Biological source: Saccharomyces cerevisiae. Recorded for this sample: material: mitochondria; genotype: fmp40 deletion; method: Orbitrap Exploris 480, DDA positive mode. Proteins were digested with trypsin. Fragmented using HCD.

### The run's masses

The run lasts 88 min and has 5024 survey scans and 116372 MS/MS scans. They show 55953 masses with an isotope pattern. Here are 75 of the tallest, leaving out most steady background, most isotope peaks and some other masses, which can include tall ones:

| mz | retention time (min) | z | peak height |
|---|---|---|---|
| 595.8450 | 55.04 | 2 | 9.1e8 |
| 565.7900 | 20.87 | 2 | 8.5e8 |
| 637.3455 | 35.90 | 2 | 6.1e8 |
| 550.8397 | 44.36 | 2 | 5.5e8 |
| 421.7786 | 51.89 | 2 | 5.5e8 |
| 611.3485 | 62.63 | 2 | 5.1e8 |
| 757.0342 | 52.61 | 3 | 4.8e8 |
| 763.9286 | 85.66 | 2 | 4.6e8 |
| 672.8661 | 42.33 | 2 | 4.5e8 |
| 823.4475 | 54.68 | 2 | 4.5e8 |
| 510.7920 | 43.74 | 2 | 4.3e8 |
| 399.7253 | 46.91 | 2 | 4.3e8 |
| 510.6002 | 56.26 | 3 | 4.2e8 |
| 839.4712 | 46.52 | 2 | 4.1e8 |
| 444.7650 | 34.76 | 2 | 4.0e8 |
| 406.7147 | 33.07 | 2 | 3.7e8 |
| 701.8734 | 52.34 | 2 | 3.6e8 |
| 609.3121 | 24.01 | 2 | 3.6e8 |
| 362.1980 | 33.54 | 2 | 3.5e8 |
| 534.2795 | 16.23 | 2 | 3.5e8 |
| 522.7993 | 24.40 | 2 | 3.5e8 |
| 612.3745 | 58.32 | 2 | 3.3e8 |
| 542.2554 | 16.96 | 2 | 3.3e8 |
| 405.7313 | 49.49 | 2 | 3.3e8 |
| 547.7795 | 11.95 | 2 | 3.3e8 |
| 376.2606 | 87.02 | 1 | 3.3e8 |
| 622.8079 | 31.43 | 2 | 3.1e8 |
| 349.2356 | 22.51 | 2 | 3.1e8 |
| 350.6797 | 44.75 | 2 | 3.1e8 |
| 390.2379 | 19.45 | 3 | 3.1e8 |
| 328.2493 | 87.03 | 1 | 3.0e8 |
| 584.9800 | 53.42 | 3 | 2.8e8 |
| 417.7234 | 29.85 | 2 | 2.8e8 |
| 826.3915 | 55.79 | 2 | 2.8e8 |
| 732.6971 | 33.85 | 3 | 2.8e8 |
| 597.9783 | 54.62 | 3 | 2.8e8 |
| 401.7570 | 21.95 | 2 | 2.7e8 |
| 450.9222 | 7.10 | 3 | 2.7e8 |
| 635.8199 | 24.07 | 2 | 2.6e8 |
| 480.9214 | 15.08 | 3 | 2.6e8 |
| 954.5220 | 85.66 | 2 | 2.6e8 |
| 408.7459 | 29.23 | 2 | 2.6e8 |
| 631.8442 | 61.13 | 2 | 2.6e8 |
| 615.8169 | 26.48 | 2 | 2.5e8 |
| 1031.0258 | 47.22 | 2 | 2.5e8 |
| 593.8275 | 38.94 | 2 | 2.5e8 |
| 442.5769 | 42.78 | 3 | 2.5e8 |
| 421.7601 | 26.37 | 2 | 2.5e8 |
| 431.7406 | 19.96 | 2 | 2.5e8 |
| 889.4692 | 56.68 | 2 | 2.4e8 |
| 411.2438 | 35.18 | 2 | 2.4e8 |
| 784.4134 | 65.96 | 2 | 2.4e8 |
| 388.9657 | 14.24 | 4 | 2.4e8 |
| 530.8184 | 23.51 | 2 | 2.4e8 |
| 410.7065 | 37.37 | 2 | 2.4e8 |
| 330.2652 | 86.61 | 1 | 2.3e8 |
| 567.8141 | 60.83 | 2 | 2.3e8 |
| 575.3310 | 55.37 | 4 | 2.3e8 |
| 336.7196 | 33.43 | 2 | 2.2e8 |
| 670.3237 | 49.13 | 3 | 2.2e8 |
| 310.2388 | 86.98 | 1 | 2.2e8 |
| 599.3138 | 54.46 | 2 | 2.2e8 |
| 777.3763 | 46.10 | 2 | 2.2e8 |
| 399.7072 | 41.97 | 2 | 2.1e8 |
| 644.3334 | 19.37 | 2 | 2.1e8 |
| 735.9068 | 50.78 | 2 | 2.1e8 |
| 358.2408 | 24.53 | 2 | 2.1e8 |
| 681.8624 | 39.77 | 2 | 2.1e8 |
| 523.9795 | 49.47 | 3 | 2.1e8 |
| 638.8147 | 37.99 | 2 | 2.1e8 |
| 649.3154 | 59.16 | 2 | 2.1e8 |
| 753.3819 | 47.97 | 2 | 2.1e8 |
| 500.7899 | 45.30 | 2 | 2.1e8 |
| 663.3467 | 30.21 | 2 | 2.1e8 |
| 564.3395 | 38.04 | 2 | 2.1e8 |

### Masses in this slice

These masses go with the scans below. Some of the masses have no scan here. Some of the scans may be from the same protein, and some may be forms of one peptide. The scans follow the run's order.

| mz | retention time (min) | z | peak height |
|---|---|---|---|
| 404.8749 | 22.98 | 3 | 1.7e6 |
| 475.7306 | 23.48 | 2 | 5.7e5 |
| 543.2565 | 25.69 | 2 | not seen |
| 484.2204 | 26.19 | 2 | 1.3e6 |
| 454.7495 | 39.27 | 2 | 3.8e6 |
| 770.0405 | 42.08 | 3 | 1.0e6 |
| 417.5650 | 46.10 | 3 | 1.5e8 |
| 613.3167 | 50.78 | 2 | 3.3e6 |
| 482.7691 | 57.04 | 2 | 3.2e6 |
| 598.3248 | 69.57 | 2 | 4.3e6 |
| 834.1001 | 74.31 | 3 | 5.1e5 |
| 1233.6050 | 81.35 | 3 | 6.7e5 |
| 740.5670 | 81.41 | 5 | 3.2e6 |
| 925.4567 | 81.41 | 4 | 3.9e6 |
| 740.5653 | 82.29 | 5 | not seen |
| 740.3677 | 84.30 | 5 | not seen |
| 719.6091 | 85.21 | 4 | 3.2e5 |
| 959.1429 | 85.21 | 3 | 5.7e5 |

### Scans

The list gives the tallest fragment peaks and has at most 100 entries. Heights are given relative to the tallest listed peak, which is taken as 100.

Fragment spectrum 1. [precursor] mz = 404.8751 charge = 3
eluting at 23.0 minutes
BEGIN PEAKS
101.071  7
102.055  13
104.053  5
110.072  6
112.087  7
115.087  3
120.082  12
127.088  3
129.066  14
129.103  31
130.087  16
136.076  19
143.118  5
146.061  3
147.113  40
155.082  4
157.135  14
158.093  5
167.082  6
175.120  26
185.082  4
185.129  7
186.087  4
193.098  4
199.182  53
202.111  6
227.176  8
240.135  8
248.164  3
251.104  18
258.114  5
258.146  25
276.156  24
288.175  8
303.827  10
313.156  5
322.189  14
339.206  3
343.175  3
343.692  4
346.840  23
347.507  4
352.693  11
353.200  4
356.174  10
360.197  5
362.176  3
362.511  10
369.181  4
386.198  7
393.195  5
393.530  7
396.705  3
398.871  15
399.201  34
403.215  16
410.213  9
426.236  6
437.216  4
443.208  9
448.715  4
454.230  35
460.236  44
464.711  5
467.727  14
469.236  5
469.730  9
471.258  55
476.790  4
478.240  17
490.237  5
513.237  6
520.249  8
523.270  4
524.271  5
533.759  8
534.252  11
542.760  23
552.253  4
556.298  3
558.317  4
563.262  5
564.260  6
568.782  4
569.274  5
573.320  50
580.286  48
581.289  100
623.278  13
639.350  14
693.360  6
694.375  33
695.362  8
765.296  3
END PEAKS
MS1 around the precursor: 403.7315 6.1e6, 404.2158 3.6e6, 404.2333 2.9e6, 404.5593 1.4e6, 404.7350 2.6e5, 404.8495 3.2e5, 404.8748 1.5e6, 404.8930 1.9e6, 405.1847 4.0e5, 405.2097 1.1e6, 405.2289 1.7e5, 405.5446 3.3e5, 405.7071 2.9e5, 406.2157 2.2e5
First choice: no peptide assigned

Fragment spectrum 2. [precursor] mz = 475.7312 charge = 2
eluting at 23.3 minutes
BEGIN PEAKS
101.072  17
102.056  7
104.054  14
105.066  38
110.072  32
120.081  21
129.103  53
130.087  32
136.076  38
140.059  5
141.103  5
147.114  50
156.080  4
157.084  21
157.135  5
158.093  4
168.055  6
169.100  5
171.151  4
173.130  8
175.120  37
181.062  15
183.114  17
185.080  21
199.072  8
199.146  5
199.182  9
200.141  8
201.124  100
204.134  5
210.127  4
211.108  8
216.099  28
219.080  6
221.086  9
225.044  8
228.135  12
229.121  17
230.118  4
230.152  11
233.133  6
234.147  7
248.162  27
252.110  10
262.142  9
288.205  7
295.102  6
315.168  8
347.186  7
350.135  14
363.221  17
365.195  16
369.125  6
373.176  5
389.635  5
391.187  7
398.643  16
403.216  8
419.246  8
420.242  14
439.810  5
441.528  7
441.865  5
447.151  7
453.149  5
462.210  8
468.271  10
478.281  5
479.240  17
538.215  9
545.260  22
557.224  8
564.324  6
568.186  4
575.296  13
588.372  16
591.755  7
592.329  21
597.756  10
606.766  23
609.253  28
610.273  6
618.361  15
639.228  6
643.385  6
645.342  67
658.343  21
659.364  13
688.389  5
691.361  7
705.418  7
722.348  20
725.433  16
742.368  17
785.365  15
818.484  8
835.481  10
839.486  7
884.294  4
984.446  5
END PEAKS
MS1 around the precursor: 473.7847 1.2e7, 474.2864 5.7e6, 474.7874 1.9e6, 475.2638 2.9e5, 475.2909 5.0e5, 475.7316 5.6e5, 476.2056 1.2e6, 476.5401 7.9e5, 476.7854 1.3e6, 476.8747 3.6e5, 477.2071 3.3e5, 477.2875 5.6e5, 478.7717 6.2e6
First choice: DLLAM[Oxidation]EDK (0.99)
Source protein: Protein MSS2, mitochondrial (MSS2, P40990)
Labelled peaks:
| m/z | ion |
|---|---|
| 102.06 | immonium E |
| 104.05 | immonium M |
| 129.10 | y1-H2O |
| 130.09 | y1-NH3 |
| 147.11 | y1 |
| 201.12 | a2 |
| 211.11 | b2-H2O |
| 229.12 | b2 |
| 262.14 | y2 |
| 373.18 | y3-H2O |
| 391.19 | y3 |
| 538.22 | y4 |
| 545.26 | y5-CH4SO |
| 609.25 | y5 |
| 658.34 | y6-CH4SO |
| 722.35 | y6 |

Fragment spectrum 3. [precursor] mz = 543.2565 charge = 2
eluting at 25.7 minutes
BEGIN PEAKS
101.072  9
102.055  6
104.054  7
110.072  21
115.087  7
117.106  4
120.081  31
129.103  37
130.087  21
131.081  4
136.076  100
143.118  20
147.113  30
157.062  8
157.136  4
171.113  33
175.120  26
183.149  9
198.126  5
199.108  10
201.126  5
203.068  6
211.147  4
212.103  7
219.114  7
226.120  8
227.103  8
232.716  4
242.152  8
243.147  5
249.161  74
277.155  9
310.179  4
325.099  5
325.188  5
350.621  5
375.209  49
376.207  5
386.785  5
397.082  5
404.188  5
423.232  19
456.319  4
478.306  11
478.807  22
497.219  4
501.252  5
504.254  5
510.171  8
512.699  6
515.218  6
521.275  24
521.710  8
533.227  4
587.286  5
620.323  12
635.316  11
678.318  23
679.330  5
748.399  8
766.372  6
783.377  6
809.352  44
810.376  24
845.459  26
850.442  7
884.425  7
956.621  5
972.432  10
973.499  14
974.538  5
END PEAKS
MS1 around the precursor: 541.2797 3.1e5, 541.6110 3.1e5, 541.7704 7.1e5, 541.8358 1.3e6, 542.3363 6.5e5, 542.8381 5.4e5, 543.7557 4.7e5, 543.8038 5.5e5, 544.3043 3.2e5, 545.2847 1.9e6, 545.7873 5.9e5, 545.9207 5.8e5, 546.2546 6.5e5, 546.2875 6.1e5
First choice: LYMSSEPMK (0.99)
Source protein: Protein MSS2, mitochondrial (MSS2, P40990)
Labelled peaks:
| m/z | ion |
|---|---|
| 102.06 | immonium E |
| 104.05 | immonium M |
| 129.10 | y1-H2O |
| 130.09 | y1-NH3 |
| 136.08 | immonium Y |
| 147.11 | y1 |
| 249.16 | a2 |
| 277.16 | b2 |
| 375.21 | y3 |
| 504.25 | y4 |
| 678.32 | y6 |
| 809.35 | y7 |
| 972.43 | y8 |
Probably co-isolated: IGAPLNPNYK, 2+, precursor 543.80. Ions: b2 171.11, b3 242.15, y2 310.18, y4 521.28, y5 635.32, y6 748.40, y7 845.46

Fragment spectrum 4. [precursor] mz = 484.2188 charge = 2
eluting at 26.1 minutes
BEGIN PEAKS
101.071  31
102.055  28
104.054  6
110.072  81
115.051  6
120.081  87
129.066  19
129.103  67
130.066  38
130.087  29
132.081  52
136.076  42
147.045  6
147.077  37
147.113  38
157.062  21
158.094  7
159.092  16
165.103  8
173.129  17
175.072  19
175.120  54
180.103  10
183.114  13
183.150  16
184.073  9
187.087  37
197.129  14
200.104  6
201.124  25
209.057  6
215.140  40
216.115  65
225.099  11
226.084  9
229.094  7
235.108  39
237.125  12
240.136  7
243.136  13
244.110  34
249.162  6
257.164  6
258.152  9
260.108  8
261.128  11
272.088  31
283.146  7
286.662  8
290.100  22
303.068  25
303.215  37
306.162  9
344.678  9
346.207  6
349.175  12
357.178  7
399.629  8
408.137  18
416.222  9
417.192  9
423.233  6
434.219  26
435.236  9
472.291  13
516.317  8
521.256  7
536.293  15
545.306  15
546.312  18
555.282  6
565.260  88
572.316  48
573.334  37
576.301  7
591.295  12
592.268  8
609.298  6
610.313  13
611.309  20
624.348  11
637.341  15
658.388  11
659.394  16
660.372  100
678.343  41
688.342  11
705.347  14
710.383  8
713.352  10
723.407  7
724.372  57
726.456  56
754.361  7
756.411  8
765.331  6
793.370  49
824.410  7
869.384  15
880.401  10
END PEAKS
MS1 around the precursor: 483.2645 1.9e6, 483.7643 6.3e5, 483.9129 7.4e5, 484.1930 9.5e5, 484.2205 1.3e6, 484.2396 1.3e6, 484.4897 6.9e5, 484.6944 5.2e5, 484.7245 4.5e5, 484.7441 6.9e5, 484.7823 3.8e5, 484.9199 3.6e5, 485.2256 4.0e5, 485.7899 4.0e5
First choice: SSDIMQMR (0.90)
Source protein: Protein MSS2, mitochondrial (MSS2, P40990)
Labelled peaks:
| m/z | ion |
|---|---|
| 101.07 | immonium Q |
| 104.05 | immonium M |
| 147.08 | a2 |
| 157.06 | b2-H2O |
| 158.09 | y1-NH3 |
| 175.07 | b2 |
| 175.12 | y1 |
| 272.09 | b3-H2O |
| 290.10 | b3 |
| 306.16 | y2 |
| 417.19 | y3-NH3 |
| 434.22 | y3 |
| 565.26 | y4 |
| 678.34 | y5 |
| 793.37 | y6 |
| 880.40 | y7 |

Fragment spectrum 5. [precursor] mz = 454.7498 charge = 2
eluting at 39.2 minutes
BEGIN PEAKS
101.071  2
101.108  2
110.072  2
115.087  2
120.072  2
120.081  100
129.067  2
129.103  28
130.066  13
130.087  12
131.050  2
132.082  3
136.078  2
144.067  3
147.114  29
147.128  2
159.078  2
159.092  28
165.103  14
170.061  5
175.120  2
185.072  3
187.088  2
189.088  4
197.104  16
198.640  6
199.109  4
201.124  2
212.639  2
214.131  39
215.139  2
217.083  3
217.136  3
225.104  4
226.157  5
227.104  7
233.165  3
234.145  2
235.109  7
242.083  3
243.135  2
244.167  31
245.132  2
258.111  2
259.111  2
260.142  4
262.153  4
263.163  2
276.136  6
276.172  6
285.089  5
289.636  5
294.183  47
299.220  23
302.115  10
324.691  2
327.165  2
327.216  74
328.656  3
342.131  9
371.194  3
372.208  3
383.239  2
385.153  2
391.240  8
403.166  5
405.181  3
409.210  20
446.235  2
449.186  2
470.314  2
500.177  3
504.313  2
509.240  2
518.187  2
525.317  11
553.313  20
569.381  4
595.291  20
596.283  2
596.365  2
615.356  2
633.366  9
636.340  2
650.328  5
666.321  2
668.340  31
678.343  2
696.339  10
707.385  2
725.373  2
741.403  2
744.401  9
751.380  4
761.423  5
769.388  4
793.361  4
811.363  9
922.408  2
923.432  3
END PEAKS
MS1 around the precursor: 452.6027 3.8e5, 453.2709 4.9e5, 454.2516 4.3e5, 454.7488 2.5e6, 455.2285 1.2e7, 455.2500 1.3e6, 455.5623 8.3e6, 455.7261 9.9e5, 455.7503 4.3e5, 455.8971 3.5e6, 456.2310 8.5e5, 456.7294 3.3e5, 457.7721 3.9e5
First choice: FQEIFPK (0.99)
Source protein: Protein MSS2, mitochondrial (MSS2, P40990)
Labelled peaks:
| m/z | ion |
|---|---|
| 101.07 | immonium Q |
| 101.11 | immonium K |
| 120.08 | immonium F |
| 129.10 | y1-H2O |
| 130.09 | y1-NH3 |
| 147.11 | y1 |
| 226.16 | y2-H2O |
| 244.17 | y2 |
| 259.11 | b2-NH3 |
| 276.14 | b2 |
| 371.19 | internal QEI |
| 372.21 | y6-H2O(2+) |
| 391.24 | y3 |
| 405.18 | b3 |
| 446.24 | precursor-NH3(2+) |
| 615.36 | y5-H2O |
| 633.37 | y5 |
| 744.40 | y6-NH3 |
| 761.42 | y6 |

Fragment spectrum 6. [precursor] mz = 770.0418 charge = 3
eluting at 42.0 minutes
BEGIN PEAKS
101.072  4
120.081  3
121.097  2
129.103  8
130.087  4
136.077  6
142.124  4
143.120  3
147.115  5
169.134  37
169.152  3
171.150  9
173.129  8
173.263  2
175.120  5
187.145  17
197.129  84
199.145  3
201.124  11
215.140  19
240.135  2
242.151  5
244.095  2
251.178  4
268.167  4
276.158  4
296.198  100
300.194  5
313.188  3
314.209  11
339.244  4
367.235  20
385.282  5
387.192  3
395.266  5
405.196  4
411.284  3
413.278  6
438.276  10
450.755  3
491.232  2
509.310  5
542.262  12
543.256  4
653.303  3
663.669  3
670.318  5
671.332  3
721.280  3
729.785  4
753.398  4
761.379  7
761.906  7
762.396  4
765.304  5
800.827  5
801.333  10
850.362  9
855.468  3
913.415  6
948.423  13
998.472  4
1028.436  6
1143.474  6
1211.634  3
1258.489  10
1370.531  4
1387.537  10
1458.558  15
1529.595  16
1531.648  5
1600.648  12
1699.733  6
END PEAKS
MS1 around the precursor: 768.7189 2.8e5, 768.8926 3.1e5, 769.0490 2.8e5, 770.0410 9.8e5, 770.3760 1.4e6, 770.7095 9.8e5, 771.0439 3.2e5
First choice: ITVVPVVAAAEDDDNEQHEEK (0.99)
Source protein: Cytochrome b-c1 complex subunit 6, mitochondrial (QCR6, P00127)
Labelled peaks:
| m/z | ion |
|---|---|
| 101.07 | immonium Q |
| 129.10 | y1-H2O |
| 130.09 | y1-NH3 |
| 147.12 | y1 |
| 171.15 | internal VV-CO |
| 173.13 | internal TV-CO |
| 187.15 | a2 |
| 197.13 | b2-H2O |
| 199.15 | internal VV |
| 201.12 | internal TV |
| 215.14 | b2 |
| 242.15 | internal VAA |
| 244.10 | internal NE |
| 276.16 | y2 |
| 296.20 | b3-H2O |
| 300.19 | internal TVV |
| 313.19 | internal VAAA |
| 314.21 | b3 |
| 367.24 | internal PVVA |
| 385.28 | a4 |
| 387.19 | y3-H2O |
| 395.27 | b4-H2O |
| 405.20 | y3 |
| 413.28 | b4 |
| 438.28 | internal PVVAA |
| 509.31 | internal PVVAAA |
| 542.26 | y4 |
| 653.30 | y5-NH3 |
| 670.32 | y5 |
| 721.28 | y12-NH3(2+) |
| 729.79 | y12(2+) |
| 765.30 | y13(2+) |
| 800.83 | y14(2+) |
| 850.36 | y15(2+) |
| 913.42 | y7 |
| 948.42 | y17(2+) |
| 1028.44 | y8 |
| 1143.47 | y9 |
| 1258.49 | y10 |
| 1387.54 | y11 |
| 1458.56 | y12 |
| 1529.60 | y13 |
| 1600.65 | y14 |
| 1699.73 | y15 |

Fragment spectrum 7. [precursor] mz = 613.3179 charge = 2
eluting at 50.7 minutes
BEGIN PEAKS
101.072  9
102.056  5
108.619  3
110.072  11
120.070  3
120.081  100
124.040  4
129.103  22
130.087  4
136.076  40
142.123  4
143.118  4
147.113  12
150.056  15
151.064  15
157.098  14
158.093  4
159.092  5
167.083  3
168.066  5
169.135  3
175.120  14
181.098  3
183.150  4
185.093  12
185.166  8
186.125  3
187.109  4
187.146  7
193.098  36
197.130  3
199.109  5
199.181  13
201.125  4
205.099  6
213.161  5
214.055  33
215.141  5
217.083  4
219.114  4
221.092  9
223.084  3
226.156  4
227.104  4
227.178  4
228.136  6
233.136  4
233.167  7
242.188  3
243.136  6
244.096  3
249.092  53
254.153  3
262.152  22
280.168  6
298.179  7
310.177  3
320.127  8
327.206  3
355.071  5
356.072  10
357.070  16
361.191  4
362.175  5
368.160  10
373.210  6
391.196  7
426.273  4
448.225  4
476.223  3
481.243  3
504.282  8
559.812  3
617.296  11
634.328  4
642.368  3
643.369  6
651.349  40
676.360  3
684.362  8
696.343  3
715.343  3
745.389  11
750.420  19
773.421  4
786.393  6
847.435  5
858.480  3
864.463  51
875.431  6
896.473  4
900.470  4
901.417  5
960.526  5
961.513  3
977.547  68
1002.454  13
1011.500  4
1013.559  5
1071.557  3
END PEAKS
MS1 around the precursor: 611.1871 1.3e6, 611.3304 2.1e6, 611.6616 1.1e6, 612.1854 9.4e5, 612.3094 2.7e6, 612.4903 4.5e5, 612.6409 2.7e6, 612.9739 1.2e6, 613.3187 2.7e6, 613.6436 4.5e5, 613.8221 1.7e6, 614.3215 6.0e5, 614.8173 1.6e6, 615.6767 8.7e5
First choice: TM[Oxidation]INVFLESR (0.99)
Source protein: Protein MSS2, mitochondrial (MSS2, P40990)
Labelled peaks:
| m/z | ion |
|---|---|
| 102.06 | immonium E |
| 120.08 | immonium F |
| 158.09 | y1-NH3 |
| 175.12 | y1 |
| 185.09 | b2-CH4SO |
| 215.14 | internal LE-CO |
| 217.08 | internal ES |
| 228.14 | internal IN |
| 243.14 | internal LE |
| 249.09 | b2 |
| 262.15 | y2 |
| 298.18 | b3-CH4SO |
| 327.21 | internal INV |
| 361.19 | internal NVF |
| 362.18 | b3 |
| 391.20 | y3 |
| 448.23 | a4 |
| 476.22 | b4 |
| 504.28 | y4 |
| 634.33 | y5-NH3 |
| 651.35 | y5 |
| 750.42 | y6 |
| 847.44 | y7-NH3 |
| 864.46 | y7 |
| 960.53 | y8-NH3 |
| 977.55 | y8 |

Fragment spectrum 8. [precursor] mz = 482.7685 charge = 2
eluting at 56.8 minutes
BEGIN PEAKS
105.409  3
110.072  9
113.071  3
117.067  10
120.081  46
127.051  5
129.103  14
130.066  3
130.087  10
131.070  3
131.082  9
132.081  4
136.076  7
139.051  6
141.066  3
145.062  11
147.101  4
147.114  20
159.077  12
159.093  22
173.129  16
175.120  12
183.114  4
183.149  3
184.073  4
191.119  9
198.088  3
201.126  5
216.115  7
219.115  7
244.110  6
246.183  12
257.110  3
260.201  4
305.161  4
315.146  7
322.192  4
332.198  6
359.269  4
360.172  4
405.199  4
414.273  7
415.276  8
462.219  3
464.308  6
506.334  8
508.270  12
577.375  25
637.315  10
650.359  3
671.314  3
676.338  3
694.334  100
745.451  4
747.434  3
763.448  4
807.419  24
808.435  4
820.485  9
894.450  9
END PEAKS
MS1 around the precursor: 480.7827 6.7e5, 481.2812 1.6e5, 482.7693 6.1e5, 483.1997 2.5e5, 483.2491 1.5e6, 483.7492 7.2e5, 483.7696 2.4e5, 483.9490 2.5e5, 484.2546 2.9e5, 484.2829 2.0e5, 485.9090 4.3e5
First choice: GSGWAFIVK (0.99)
Source protein: Superoxide dismutase [Mn], mitochondrial (SOD2, P00447)
Labelled peaks:
| m/z | ion |
|---|---|
| 117.07 | a2 |
| 120.08 | immonium F |
| 127.05 | b2-H2O |
| 129.10 | y1-H2O |
| 130.09 | y1-NH3 |
| 145.06 | b2 |
| 147.11 | y1 |
| 159.09 | immonium W |
| 184.07 | b3-H2O |
| 246.18 | y2 |
| 315.15 | internal GWA |
| 332.20 | internal AFI |
| 359.27 | y3 |
| 462.22 | internal GWAF |
| 506.33 | y4 |
| 577.38 | y5 |
| 763.45 | y6 |
| 820.49 | y7 |

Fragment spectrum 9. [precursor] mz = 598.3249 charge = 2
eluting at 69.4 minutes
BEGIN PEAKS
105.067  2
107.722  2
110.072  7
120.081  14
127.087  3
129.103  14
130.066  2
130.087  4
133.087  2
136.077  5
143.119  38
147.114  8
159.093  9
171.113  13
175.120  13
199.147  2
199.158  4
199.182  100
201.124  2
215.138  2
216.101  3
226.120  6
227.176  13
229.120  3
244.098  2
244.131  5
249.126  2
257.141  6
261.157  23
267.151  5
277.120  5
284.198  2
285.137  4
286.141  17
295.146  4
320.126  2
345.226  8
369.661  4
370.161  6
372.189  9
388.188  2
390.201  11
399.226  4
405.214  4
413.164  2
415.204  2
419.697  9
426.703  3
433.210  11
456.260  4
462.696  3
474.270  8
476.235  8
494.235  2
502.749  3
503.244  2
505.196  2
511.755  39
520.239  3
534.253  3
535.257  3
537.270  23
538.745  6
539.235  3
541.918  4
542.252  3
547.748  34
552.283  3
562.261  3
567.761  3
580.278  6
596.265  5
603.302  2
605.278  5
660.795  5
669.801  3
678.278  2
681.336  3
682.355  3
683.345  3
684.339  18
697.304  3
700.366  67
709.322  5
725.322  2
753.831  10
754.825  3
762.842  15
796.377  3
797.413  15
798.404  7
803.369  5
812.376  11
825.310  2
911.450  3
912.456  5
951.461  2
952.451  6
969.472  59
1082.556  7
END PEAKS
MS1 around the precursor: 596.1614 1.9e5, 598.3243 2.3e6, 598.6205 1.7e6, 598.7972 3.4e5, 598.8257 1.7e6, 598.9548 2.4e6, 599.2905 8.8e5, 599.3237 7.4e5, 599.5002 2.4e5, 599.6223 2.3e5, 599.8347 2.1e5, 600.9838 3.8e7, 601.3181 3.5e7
First choice: LIGDLFFENK (0.99)
Source protein: Protein MSS2, mitochondrial (MSS2, P40990)
Labelled peaks:
| m/z | ion |
|---|---|
| 120.08 | immonium F |
| 129.10 | y1-H2O |
| 130.09 | y1-NH3 |
| 147.11 | y1 |
| 199.18 | a2 |
| 227.18 | b2 |
| 244.13 | y2-NH3 |
| 261.16 | y2 |
| 284.20 | b3 |
| 286.14 | internal IGD |
| 372.19 | y3-H2O |
| 390.20 | y3 |
| 399.23 | b4 |
| 433.21 | internal GDLF |
| 476.24 | y8-H2O(2+) |
| 520.24 | y4-NH3 |
| 537.27 | y4 |
| 684.34 | y5 |
| 912.46 | y7 |
| 951.46 | y8-H2O |
| 952.45 | y8-NH3 |
| 969.47 | y8 |
| 1082.56 | y9 |

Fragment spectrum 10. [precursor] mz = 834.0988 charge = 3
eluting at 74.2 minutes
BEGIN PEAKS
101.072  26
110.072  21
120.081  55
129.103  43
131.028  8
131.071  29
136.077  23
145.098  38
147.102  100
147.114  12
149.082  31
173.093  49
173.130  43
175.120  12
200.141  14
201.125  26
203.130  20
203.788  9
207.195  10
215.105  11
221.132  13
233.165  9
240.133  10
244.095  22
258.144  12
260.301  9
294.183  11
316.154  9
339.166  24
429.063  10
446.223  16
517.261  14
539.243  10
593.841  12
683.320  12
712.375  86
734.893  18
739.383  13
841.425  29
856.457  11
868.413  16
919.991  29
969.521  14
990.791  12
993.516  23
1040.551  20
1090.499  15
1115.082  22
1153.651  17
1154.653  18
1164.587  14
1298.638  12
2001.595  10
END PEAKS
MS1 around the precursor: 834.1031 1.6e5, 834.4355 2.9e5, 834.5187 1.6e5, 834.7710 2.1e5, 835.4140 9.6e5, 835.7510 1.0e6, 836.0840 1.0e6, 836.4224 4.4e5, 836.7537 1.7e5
First choice: TAVDQFQELSDLLAKEPSPANAR (0.99)
Source protein: Superoxide dismutase [Mn], mitochondrial (SOD2, P00447)
Labelled peaks:
| m/z | ion |
|---|---|
| 101.07 | immonium Q |
| 120.08 | immonium F |
| 145.10 | a2 |
| 173.09 | b2 |
| 175.12 | y1 |
| 316.15 | internal LSD |
| 712.38 | y7 |
| 734.89 | y14(2+) |
| 841.43 | y8 |
| 919.99 | y17(2+) |
| 969.52 | y9 |
| 993.52 | y18(2+) |
| 1040.55 | y10 |
| 1115.08 | y20(2+) |
| 1153.65 | y11 |
| 1154.65 | y11 isotope |
| 1164.59 | y21(2+) |

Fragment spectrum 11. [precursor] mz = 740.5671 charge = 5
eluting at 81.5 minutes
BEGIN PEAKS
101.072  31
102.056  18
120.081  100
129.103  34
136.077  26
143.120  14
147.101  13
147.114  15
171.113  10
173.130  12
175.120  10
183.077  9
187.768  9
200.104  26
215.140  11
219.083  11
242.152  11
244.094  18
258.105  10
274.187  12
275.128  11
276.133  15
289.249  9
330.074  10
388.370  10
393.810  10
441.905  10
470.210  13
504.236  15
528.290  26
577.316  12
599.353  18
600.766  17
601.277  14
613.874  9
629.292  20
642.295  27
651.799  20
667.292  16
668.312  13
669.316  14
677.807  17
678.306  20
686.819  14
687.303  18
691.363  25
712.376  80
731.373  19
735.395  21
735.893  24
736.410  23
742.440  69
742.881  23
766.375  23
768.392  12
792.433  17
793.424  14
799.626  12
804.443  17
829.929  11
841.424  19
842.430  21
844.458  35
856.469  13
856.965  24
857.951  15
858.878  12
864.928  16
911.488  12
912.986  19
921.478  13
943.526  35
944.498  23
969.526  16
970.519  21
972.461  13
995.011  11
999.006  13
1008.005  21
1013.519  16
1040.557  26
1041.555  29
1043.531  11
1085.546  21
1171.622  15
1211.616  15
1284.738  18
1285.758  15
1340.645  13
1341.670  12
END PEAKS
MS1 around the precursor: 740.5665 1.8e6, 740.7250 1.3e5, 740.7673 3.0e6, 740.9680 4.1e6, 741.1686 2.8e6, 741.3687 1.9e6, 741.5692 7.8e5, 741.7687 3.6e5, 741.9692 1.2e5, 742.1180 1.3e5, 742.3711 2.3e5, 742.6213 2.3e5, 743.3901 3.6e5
Against scan 10, this peptide measures about 1198.52 Da heavier. The peaks in common include that scan's y1, y7, y8, y9 and y10.
First choice: HHQTYVN[Deamidated]GFNTAVDQFQELSDLLAKEPSPANAR (0.55); else HHQTYVNGFN[Deamidated]TAVDQFQELSDLLAKEPSPANAR (0.15); else HHQTYVNGFNTAVDQFQELSDLLAKEPSPANAR at M+1 (0.10)
Either deamidation, or the instrument picked a heavier isotope.
Source protein: Superoxide dismutase [Mn], mitochondrial (SOD2, P00447), if the peptide is right
Labelled peaks (top candidate):
| m/z | ion |
|---|---|
| 101.07 | immonium Q |
| 102.06 | immonium E |
| 120.08 | immonium F |
| 136.08 | immonium Y |
| 175.12 | y1 |
| 275.13 | b2 |
| 504.24 | b4 |
| 528.29 | y5 |
| 577.32 | y11(2+) |
| 667.29 | b5 |
| 677.81 | b12-NH3(2+) |
| 678.31 | b12-NH3(2+) isotope |
| 691.36 | y13(2+) |
| 712.38 | y7 |
| 766.38 | b6 |
| 841.42 | y8 |
| 911.49 | y17-NH3(2+) |
| 969.53 | y9 |
| 1040.56 | y10 |
| 1041.56 | y10 isotope |

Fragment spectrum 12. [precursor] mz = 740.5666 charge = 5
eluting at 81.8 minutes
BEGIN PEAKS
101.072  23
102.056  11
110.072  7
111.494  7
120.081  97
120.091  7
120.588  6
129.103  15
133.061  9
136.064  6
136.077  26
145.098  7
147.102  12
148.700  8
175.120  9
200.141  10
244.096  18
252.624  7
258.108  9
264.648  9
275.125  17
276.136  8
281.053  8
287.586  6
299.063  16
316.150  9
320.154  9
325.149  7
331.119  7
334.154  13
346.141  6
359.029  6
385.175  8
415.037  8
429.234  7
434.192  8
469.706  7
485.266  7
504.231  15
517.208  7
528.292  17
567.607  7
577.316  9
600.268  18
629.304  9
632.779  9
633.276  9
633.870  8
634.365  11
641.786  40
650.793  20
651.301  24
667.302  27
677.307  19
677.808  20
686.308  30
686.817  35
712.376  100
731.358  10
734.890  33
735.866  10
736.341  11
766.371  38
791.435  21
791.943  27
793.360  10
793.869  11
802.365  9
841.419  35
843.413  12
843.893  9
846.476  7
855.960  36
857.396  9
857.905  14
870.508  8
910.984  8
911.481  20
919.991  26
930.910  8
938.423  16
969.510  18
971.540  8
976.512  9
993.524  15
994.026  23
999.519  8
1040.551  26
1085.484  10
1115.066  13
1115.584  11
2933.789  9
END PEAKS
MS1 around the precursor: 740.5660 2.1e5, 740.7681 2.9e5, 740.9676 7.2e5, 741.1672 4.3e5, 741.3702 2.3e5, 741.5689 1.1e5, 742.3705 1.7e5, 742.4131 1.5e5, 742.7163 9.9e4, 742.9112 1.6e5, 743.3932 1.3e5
Compared with scan 10, the neutral mass is about 1198.52 Da heavier. The peaks in common include that scan's y7, y8, y9, y10, y14(2+), y17(2+), y18(2+) and y20(2+).
First choice: HHQTYVN[Deamidated]GFNTAVDQFQELSDLLAKEPSPANAR (0.95)
Source protein: Superoxide dismutase [Mn], mitochondrial (SOD2, P00447)
Labelled peaks:
| m/z | ion |
|---|---|
| 101.07 | immonium Q |
| 102.06 | immonium E |
| 110.07 | immonium H |
| 120.08 | immonium F |
| 136.08 | immonium Y |
| 175.12 | y1 |
| 200.14 | internal AK |
| 244.10 | internal DQ |
| 252.62 | b4(2+) |
| 258.11 | internal QE |
| 264.65 | y5(2+) |
| 275.13 | b2 |
| 276.14 | internal QF |
| 316.15 | internal LSD |
| 325.15 | b5-H2O(2+) |
| 334.15 | b5(2+) |
| 385.18 | b3-H2O |
| 429.23 | internal LSDL |
| 434.19 | b11(3+) |
| 469.71 | b8(2+) |
| 485.27 | y9(2+) |
| 504.23 | b4 |
| 528.29 | y5 |
| 577.32 | y11(2+) |
| 600.27 | b10(2+) |
| 633.87 | y12(2+) |
| 641.79 | b11-H2O(2+) |
| 650.79 | b11(2+) |
| 651.30 | b11(2+) isotope |
| 667.30 | b5 |
| 677.31 | b12-H2O(2+) |
| 677.81 | b12-H2O(2+) isotope |
| 686.31 | b12(2+) |
| 712.38 | y7 |
| 734.89 | y14(2+) |
| 766.37 | b6 |
| 791.44 | y15(2+) |
| 791.94 | y15(2+) isotope |
| 793.36 | b14(2+) |
| 841.42 | y8 |
| 855.96 | y16(2+) |
| 857.40 | b15(2+) |
| 857.91 | b15(2+) isotope |
| 910.98 | y17-H2O(2+) |
| 911.48 | y17-NH3(2+) |
| 919.99 | y17(2+) |
| 930.91 | b16(2+) |
| 938.42 | b8 |
| 969.51 | y9 |
| 993.52 | y18(2+) |
| 994.03 | y18(2+) isotope |
| 1040.55 | y10 |
| 1085.48 | b9 |
| 1115.07 | y20(2+) |

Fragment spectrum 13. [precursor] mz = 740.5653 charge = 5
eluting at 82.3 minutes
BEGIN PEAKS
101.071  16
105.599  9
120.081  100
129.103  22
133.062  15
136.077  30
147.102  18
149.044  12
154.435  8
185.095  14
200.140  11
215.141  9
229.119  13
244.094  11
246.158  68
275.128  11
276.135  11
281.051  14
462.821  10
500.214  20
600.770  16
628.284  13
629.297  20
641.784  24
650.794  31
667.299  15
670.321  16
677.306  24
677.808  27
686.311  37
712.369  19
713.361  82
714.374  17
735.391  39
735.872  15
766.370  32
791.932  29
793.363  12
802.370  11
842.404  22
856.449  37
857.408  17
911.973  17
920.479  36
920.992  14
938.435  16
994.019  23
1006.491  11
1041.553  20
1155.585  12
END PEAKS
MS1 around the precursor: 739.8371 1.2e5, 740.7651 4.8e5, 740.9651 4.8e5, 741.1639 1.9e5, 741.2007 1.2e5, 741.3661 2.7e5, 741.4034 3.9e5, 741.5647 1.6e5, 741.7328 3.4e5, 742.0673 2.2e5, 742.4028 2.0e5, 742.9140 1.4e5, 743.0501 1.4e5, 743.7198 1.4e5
The same precursor as scan 12. A modification may sit on another residue here, which would move the fragments between the two sites. The peaks in common include that scan's b2, b5 and b6.
First choice: HHQTYVNGFNTAVDQFQELSDLLAKEPSPAN[Deamidated]AR (0.90)
Source protein: Superoxide dismutase [Mn], mitochondrial (SOD2, P00447)
Labelled peaks:
| m/z | ion |
|---|---|
| 101.07 | immonium Q |
| 120.08 | immonium F |
| 136.08 | immonium Y |
| 185.10 | internal PS |
| 200.14 | internal AK |
| 229.12 | internal DL |
| 244.09 | internal DQ |
| 246.16 | y2 |
| 275.13 | b2 |
| 276.14 | internal QF |
| 641.78 | b11-NH3(2+) |
| 667.30 | b5 |
| 677.31 | b12-NH3(2+) |
| 677.81 | b12-NH3(2+) isotope |
| 713.36 | y7 |
| 735.39 | y14(2+) |
| 766.37 | b6 |
| 791.93 | y15(2+) |
| 842.40 | y8 |
| 856.45 | y16(2+) |
| 911.97 | y17-NH3(2+) |
| 920.48 | y17(2+) |
| 994.02 | y18(2+) |
| 1041.55 | y10 |

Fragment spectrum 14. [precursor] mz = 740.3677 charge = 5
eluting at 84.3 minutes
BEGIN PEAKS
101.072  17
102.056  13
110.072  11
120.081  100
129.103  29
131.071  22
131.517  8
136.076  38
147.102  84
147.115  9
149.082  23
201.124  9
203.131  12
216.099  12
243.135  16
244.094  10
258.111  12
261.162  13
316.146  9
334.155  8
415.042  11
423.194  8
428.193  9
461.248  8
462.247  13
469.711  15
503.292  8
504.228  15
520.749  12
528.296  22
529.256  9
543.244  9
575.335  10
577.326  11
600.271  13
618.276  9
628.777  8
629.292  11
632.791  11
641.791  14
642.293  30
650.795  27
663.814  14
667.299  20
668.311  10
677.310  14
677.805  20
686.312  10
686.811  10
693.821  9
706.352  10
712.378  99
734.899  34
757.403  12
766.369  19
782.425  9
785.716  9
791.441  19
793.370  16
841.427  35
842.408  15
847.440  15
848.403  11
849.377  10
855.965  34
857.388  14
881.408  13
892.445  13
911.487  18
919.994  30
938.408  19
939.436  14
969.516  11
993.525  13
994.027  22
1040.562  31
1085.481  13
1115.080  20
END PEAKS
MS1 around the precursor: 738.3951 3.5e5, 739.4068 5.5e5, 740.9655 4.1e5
Compared with scan 13, the neutral mass is about 0.99 Da lighter. Recurring here: scan 13's b5 and b6. Moved by the same mass, divided by the ion's charge: that scan's y7 to 712.38, y8 to 841.43, y10 to 1040.56, y14(2+) to 734.90, y15(2+) to 791.44.
First choice: HHQTYVNGFNTAVDQFQELSDLLAKEPSPANAR (0.99)
Source protein: Superoxide dismutase [Mn], mitochondrial (SOD2, P00447)
Labelled peaks:
| m/z | ion |
|---|---|
| 101.07 | immonium Q |
| 102.06 | immonium E |
| 110.07 | immonium H |
| 120.08 | immonium F |
| 136.08 | immonium Y |
| 201.12 | internal LS |
| 216.10 | internal NT |
| 243.14 | internal EL |
| 244.09 | internal DQ |
| 258.11 | internal QE |
| 334.16 | b5(2+) |
| 461.25 | y13(3+) |
| 504.23 | b4 |
| 528.30 | y5 |
| 577.33 | y11(2+) |
| 641.79 | b11-NH3(2+) |
| 667.30 | b5 |
| 677.31 | b12-NH3(2+) |
| 677.81 | b12-NH3(2+) isotope |
| 712.38 | y7 |
| 734.90 | y14(2+) |
| 766.37 | b6 |
| 782.43 | y15-H2O(2+) |
| 791.44 | y15(2+) |
| 841.43 | y8 |
| 847.44 | y16-NH3(2+) |
| 848.40 | b15-NH3(2+) |
| 855.97 | y16(2+) |
| 911.49 | y17-NH3(2+) |
| 919.99 | y17(2+) |
| 969.52 | y9 |
| 993.53 | y18(2+) |
| 994.03 | y18(2+) isotope |
| 1040.56 | y10 |
| 1115.08 | y20(2+) |

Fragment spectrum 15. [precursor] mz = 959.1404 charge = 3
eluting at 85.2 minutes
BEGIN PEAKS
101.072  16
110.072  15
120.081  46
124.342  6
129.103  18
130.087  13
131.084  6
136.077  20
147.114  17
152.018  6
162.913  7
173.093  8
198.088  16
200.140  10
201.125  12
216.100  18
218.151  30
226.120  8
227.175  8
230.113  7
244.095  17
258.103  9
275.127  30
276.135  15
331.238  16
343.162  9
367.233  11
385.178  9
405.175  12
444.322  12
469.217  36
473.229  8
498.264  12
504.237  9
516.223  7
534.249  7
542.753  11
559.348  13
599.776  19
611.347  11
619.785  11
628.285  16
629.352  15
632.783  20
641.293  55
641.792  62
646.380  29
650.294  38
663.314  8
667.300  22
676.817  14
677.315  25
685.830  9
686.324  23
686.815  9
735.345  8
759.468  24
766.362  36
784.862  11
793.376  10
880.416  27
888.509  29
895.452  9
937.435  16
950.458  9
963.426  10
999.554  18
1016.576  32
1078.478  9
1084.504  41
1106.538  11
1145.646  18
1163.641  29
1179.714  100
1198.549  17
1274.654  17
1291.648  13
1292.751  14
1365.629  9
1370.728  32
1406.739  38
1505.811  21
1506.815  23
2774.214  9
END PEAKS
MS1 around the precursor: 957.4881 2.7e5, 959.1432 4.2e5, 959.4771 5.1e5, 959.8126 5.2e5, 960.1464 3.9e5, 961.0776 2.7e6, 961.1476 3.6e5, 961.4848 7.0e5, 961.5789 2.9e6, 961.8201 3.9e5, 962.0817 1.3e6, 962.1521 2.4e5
Relative to scan 14, this peptide measures about 822.40 Da lighter. Recurring here: scan 14's b4, b5 and b6. Shifted by that mass: that scan's y9 to 147.11 (y1 here).
First choice: HHQTYVNGFNTAVDQFQELSDLLAK (0.99)
Source protein: Superoxide dismutase [Mn], mitochondrial (SOD2, P00447)
Labelled peaks:
| m/z | ion |
|---|---|
| 101.07 | immonium Q |
| 110.07 | immonium H |
| 120.08 | immonium F |
| 129.10 | y1-H2O |
| 130.09 | y1-NH3 |
| 136.08 | immonium Y |
| 147.11 | y1 |
| 173.09 | internal TA |
| 198.09 | internal NT-H2O |
| 200.14 | y2-H2O |
| 201.13 | y2-NH3 |
| 216.10 | internal NT |
| 218.15 | y2 |
| 227.18 | internal LL |
| 244.10 | internal DQ |
| 275.13 | b2 |
| 276.14 | internal QF |
| 331.24 | y3 |
| 343.16 | internal VDQ |
| 385.18 | b3-H2O |
| 444.32 | y4 |
| 469.22 | b8(2+) |
| 504.24 | b4 |
| 534.25 | b9-NH3(2+) |
| 542.75 | b9(2+) |
| 559.35 | y5 |
| 599.78 | b10(2+) |
| 629.35 | y6-NH3 |
| 641.29 | b11-H2O(2+) |
| 641.79 | b11-NH3(2+) |
| 646.38 | y6 |
| 650.29 | b11(2+) |
| 667.30 | b5 |
| 676.82 | b12-H2O(2+) |
| 677.32 | b12-NH3(2+) |
| 685.83 | b12(2+) |
| 735.35 | b13(2+) |
| 759.47 | y7 |
| 766.36 | b6 |
| 880.42 | b7 |
| 888.51 | y8 |
| 937.44 | b8 |
| 999.55 | y9-NH3 |
| 1016.58 | y9 |
| 1084.50 | b9 |
| 1106.54 | b19-H2O(2+) |
| 1145.65 | y10-H2O |
| 1163.64 | y10 |
| 1198.55 | b10 |
| 1274.65 | y11-NH3 |
| 1406.74 | y12 |
| 1505.81 | y13 |
| 1506.82 | y13 isotope |

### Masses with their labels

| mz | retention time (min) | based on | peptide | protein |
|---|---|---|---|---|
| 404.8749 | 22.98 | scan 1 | unknown | - |
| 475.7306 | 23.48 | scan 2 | DLLAM[Oxidation]EDK | MSS2 |
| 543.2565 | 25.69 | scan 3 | LYMSSEPMK | MSS2 |
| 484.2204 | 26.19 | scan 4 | SSDIMQMR | MSS2 |
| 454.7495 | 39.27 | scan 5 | FQEIFPK | MSS2 |
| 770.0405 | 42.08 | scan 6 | ITVVPVVAAAEDDDNEQHEEK | QCR6 |
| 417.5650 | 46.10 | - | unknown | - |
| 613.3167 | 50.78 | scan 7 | TM[Oxidation]INVFLESR | MSS2 |
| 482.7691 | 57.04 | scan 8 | GSGWAFIVK | SOD2 |
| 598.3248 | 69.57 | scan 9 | LIGDLFFENK | MSS2 |
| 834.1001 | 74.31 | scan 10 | TAVDQFQELSDLLAKEPSPANAR | SOD2 |
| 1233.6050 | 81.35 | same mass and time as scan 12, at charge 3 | HHQTYVN[Deamidated]GFNTAVDQFQELSDLLAKEPSPANAR | SOD2 |
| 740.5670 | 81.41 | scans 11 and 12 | HHQTYVN[Deamidated]GFNTAVDQFQELSDLLAKEPSPANAR | SOD2 |
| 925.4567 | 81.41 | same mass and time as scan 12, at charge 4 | HHQTYVN[Deamidated]GFNTAVDQFQELSDLLAKEPSPANAR | SOD2 |
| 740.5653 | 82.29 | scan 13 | HHQTYVNGFNTAVDQFQELSDLLAKEPSPAN[Deamidated]AR | SOD2 |
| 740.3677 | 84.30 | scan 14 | HHQTYVNGFNTAVDQFQELSDLLAKEPSPANAR | SOD2 |
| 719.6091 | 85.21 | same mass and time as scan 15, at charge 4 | HHQTYVNGFNTAVDQFQELSDLLAK | SOD2 |
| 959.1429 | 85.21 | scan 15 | HHQTYVNGFNTAVDQFQELSDLLAK | SOD2 |

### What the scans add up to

- Scans 2, 3, 4, 5, 7 and 9: 6 peptides of Protein MSS2, mitochondrial (MSS2, P40990). These scans cover residues 18-24, 71-78, 94-101, 160-169, 238-246 and 330-339 of its 351 residues.
- Scans 8, 10, 12, 13, 14 and 15: 4 peptides of Superoxide dismutase [Mn], mitochondrial (SOD2, P00447). These scans cover residues 56-88 and 156-164 of its 233 residues. Scan 11 may belong here too.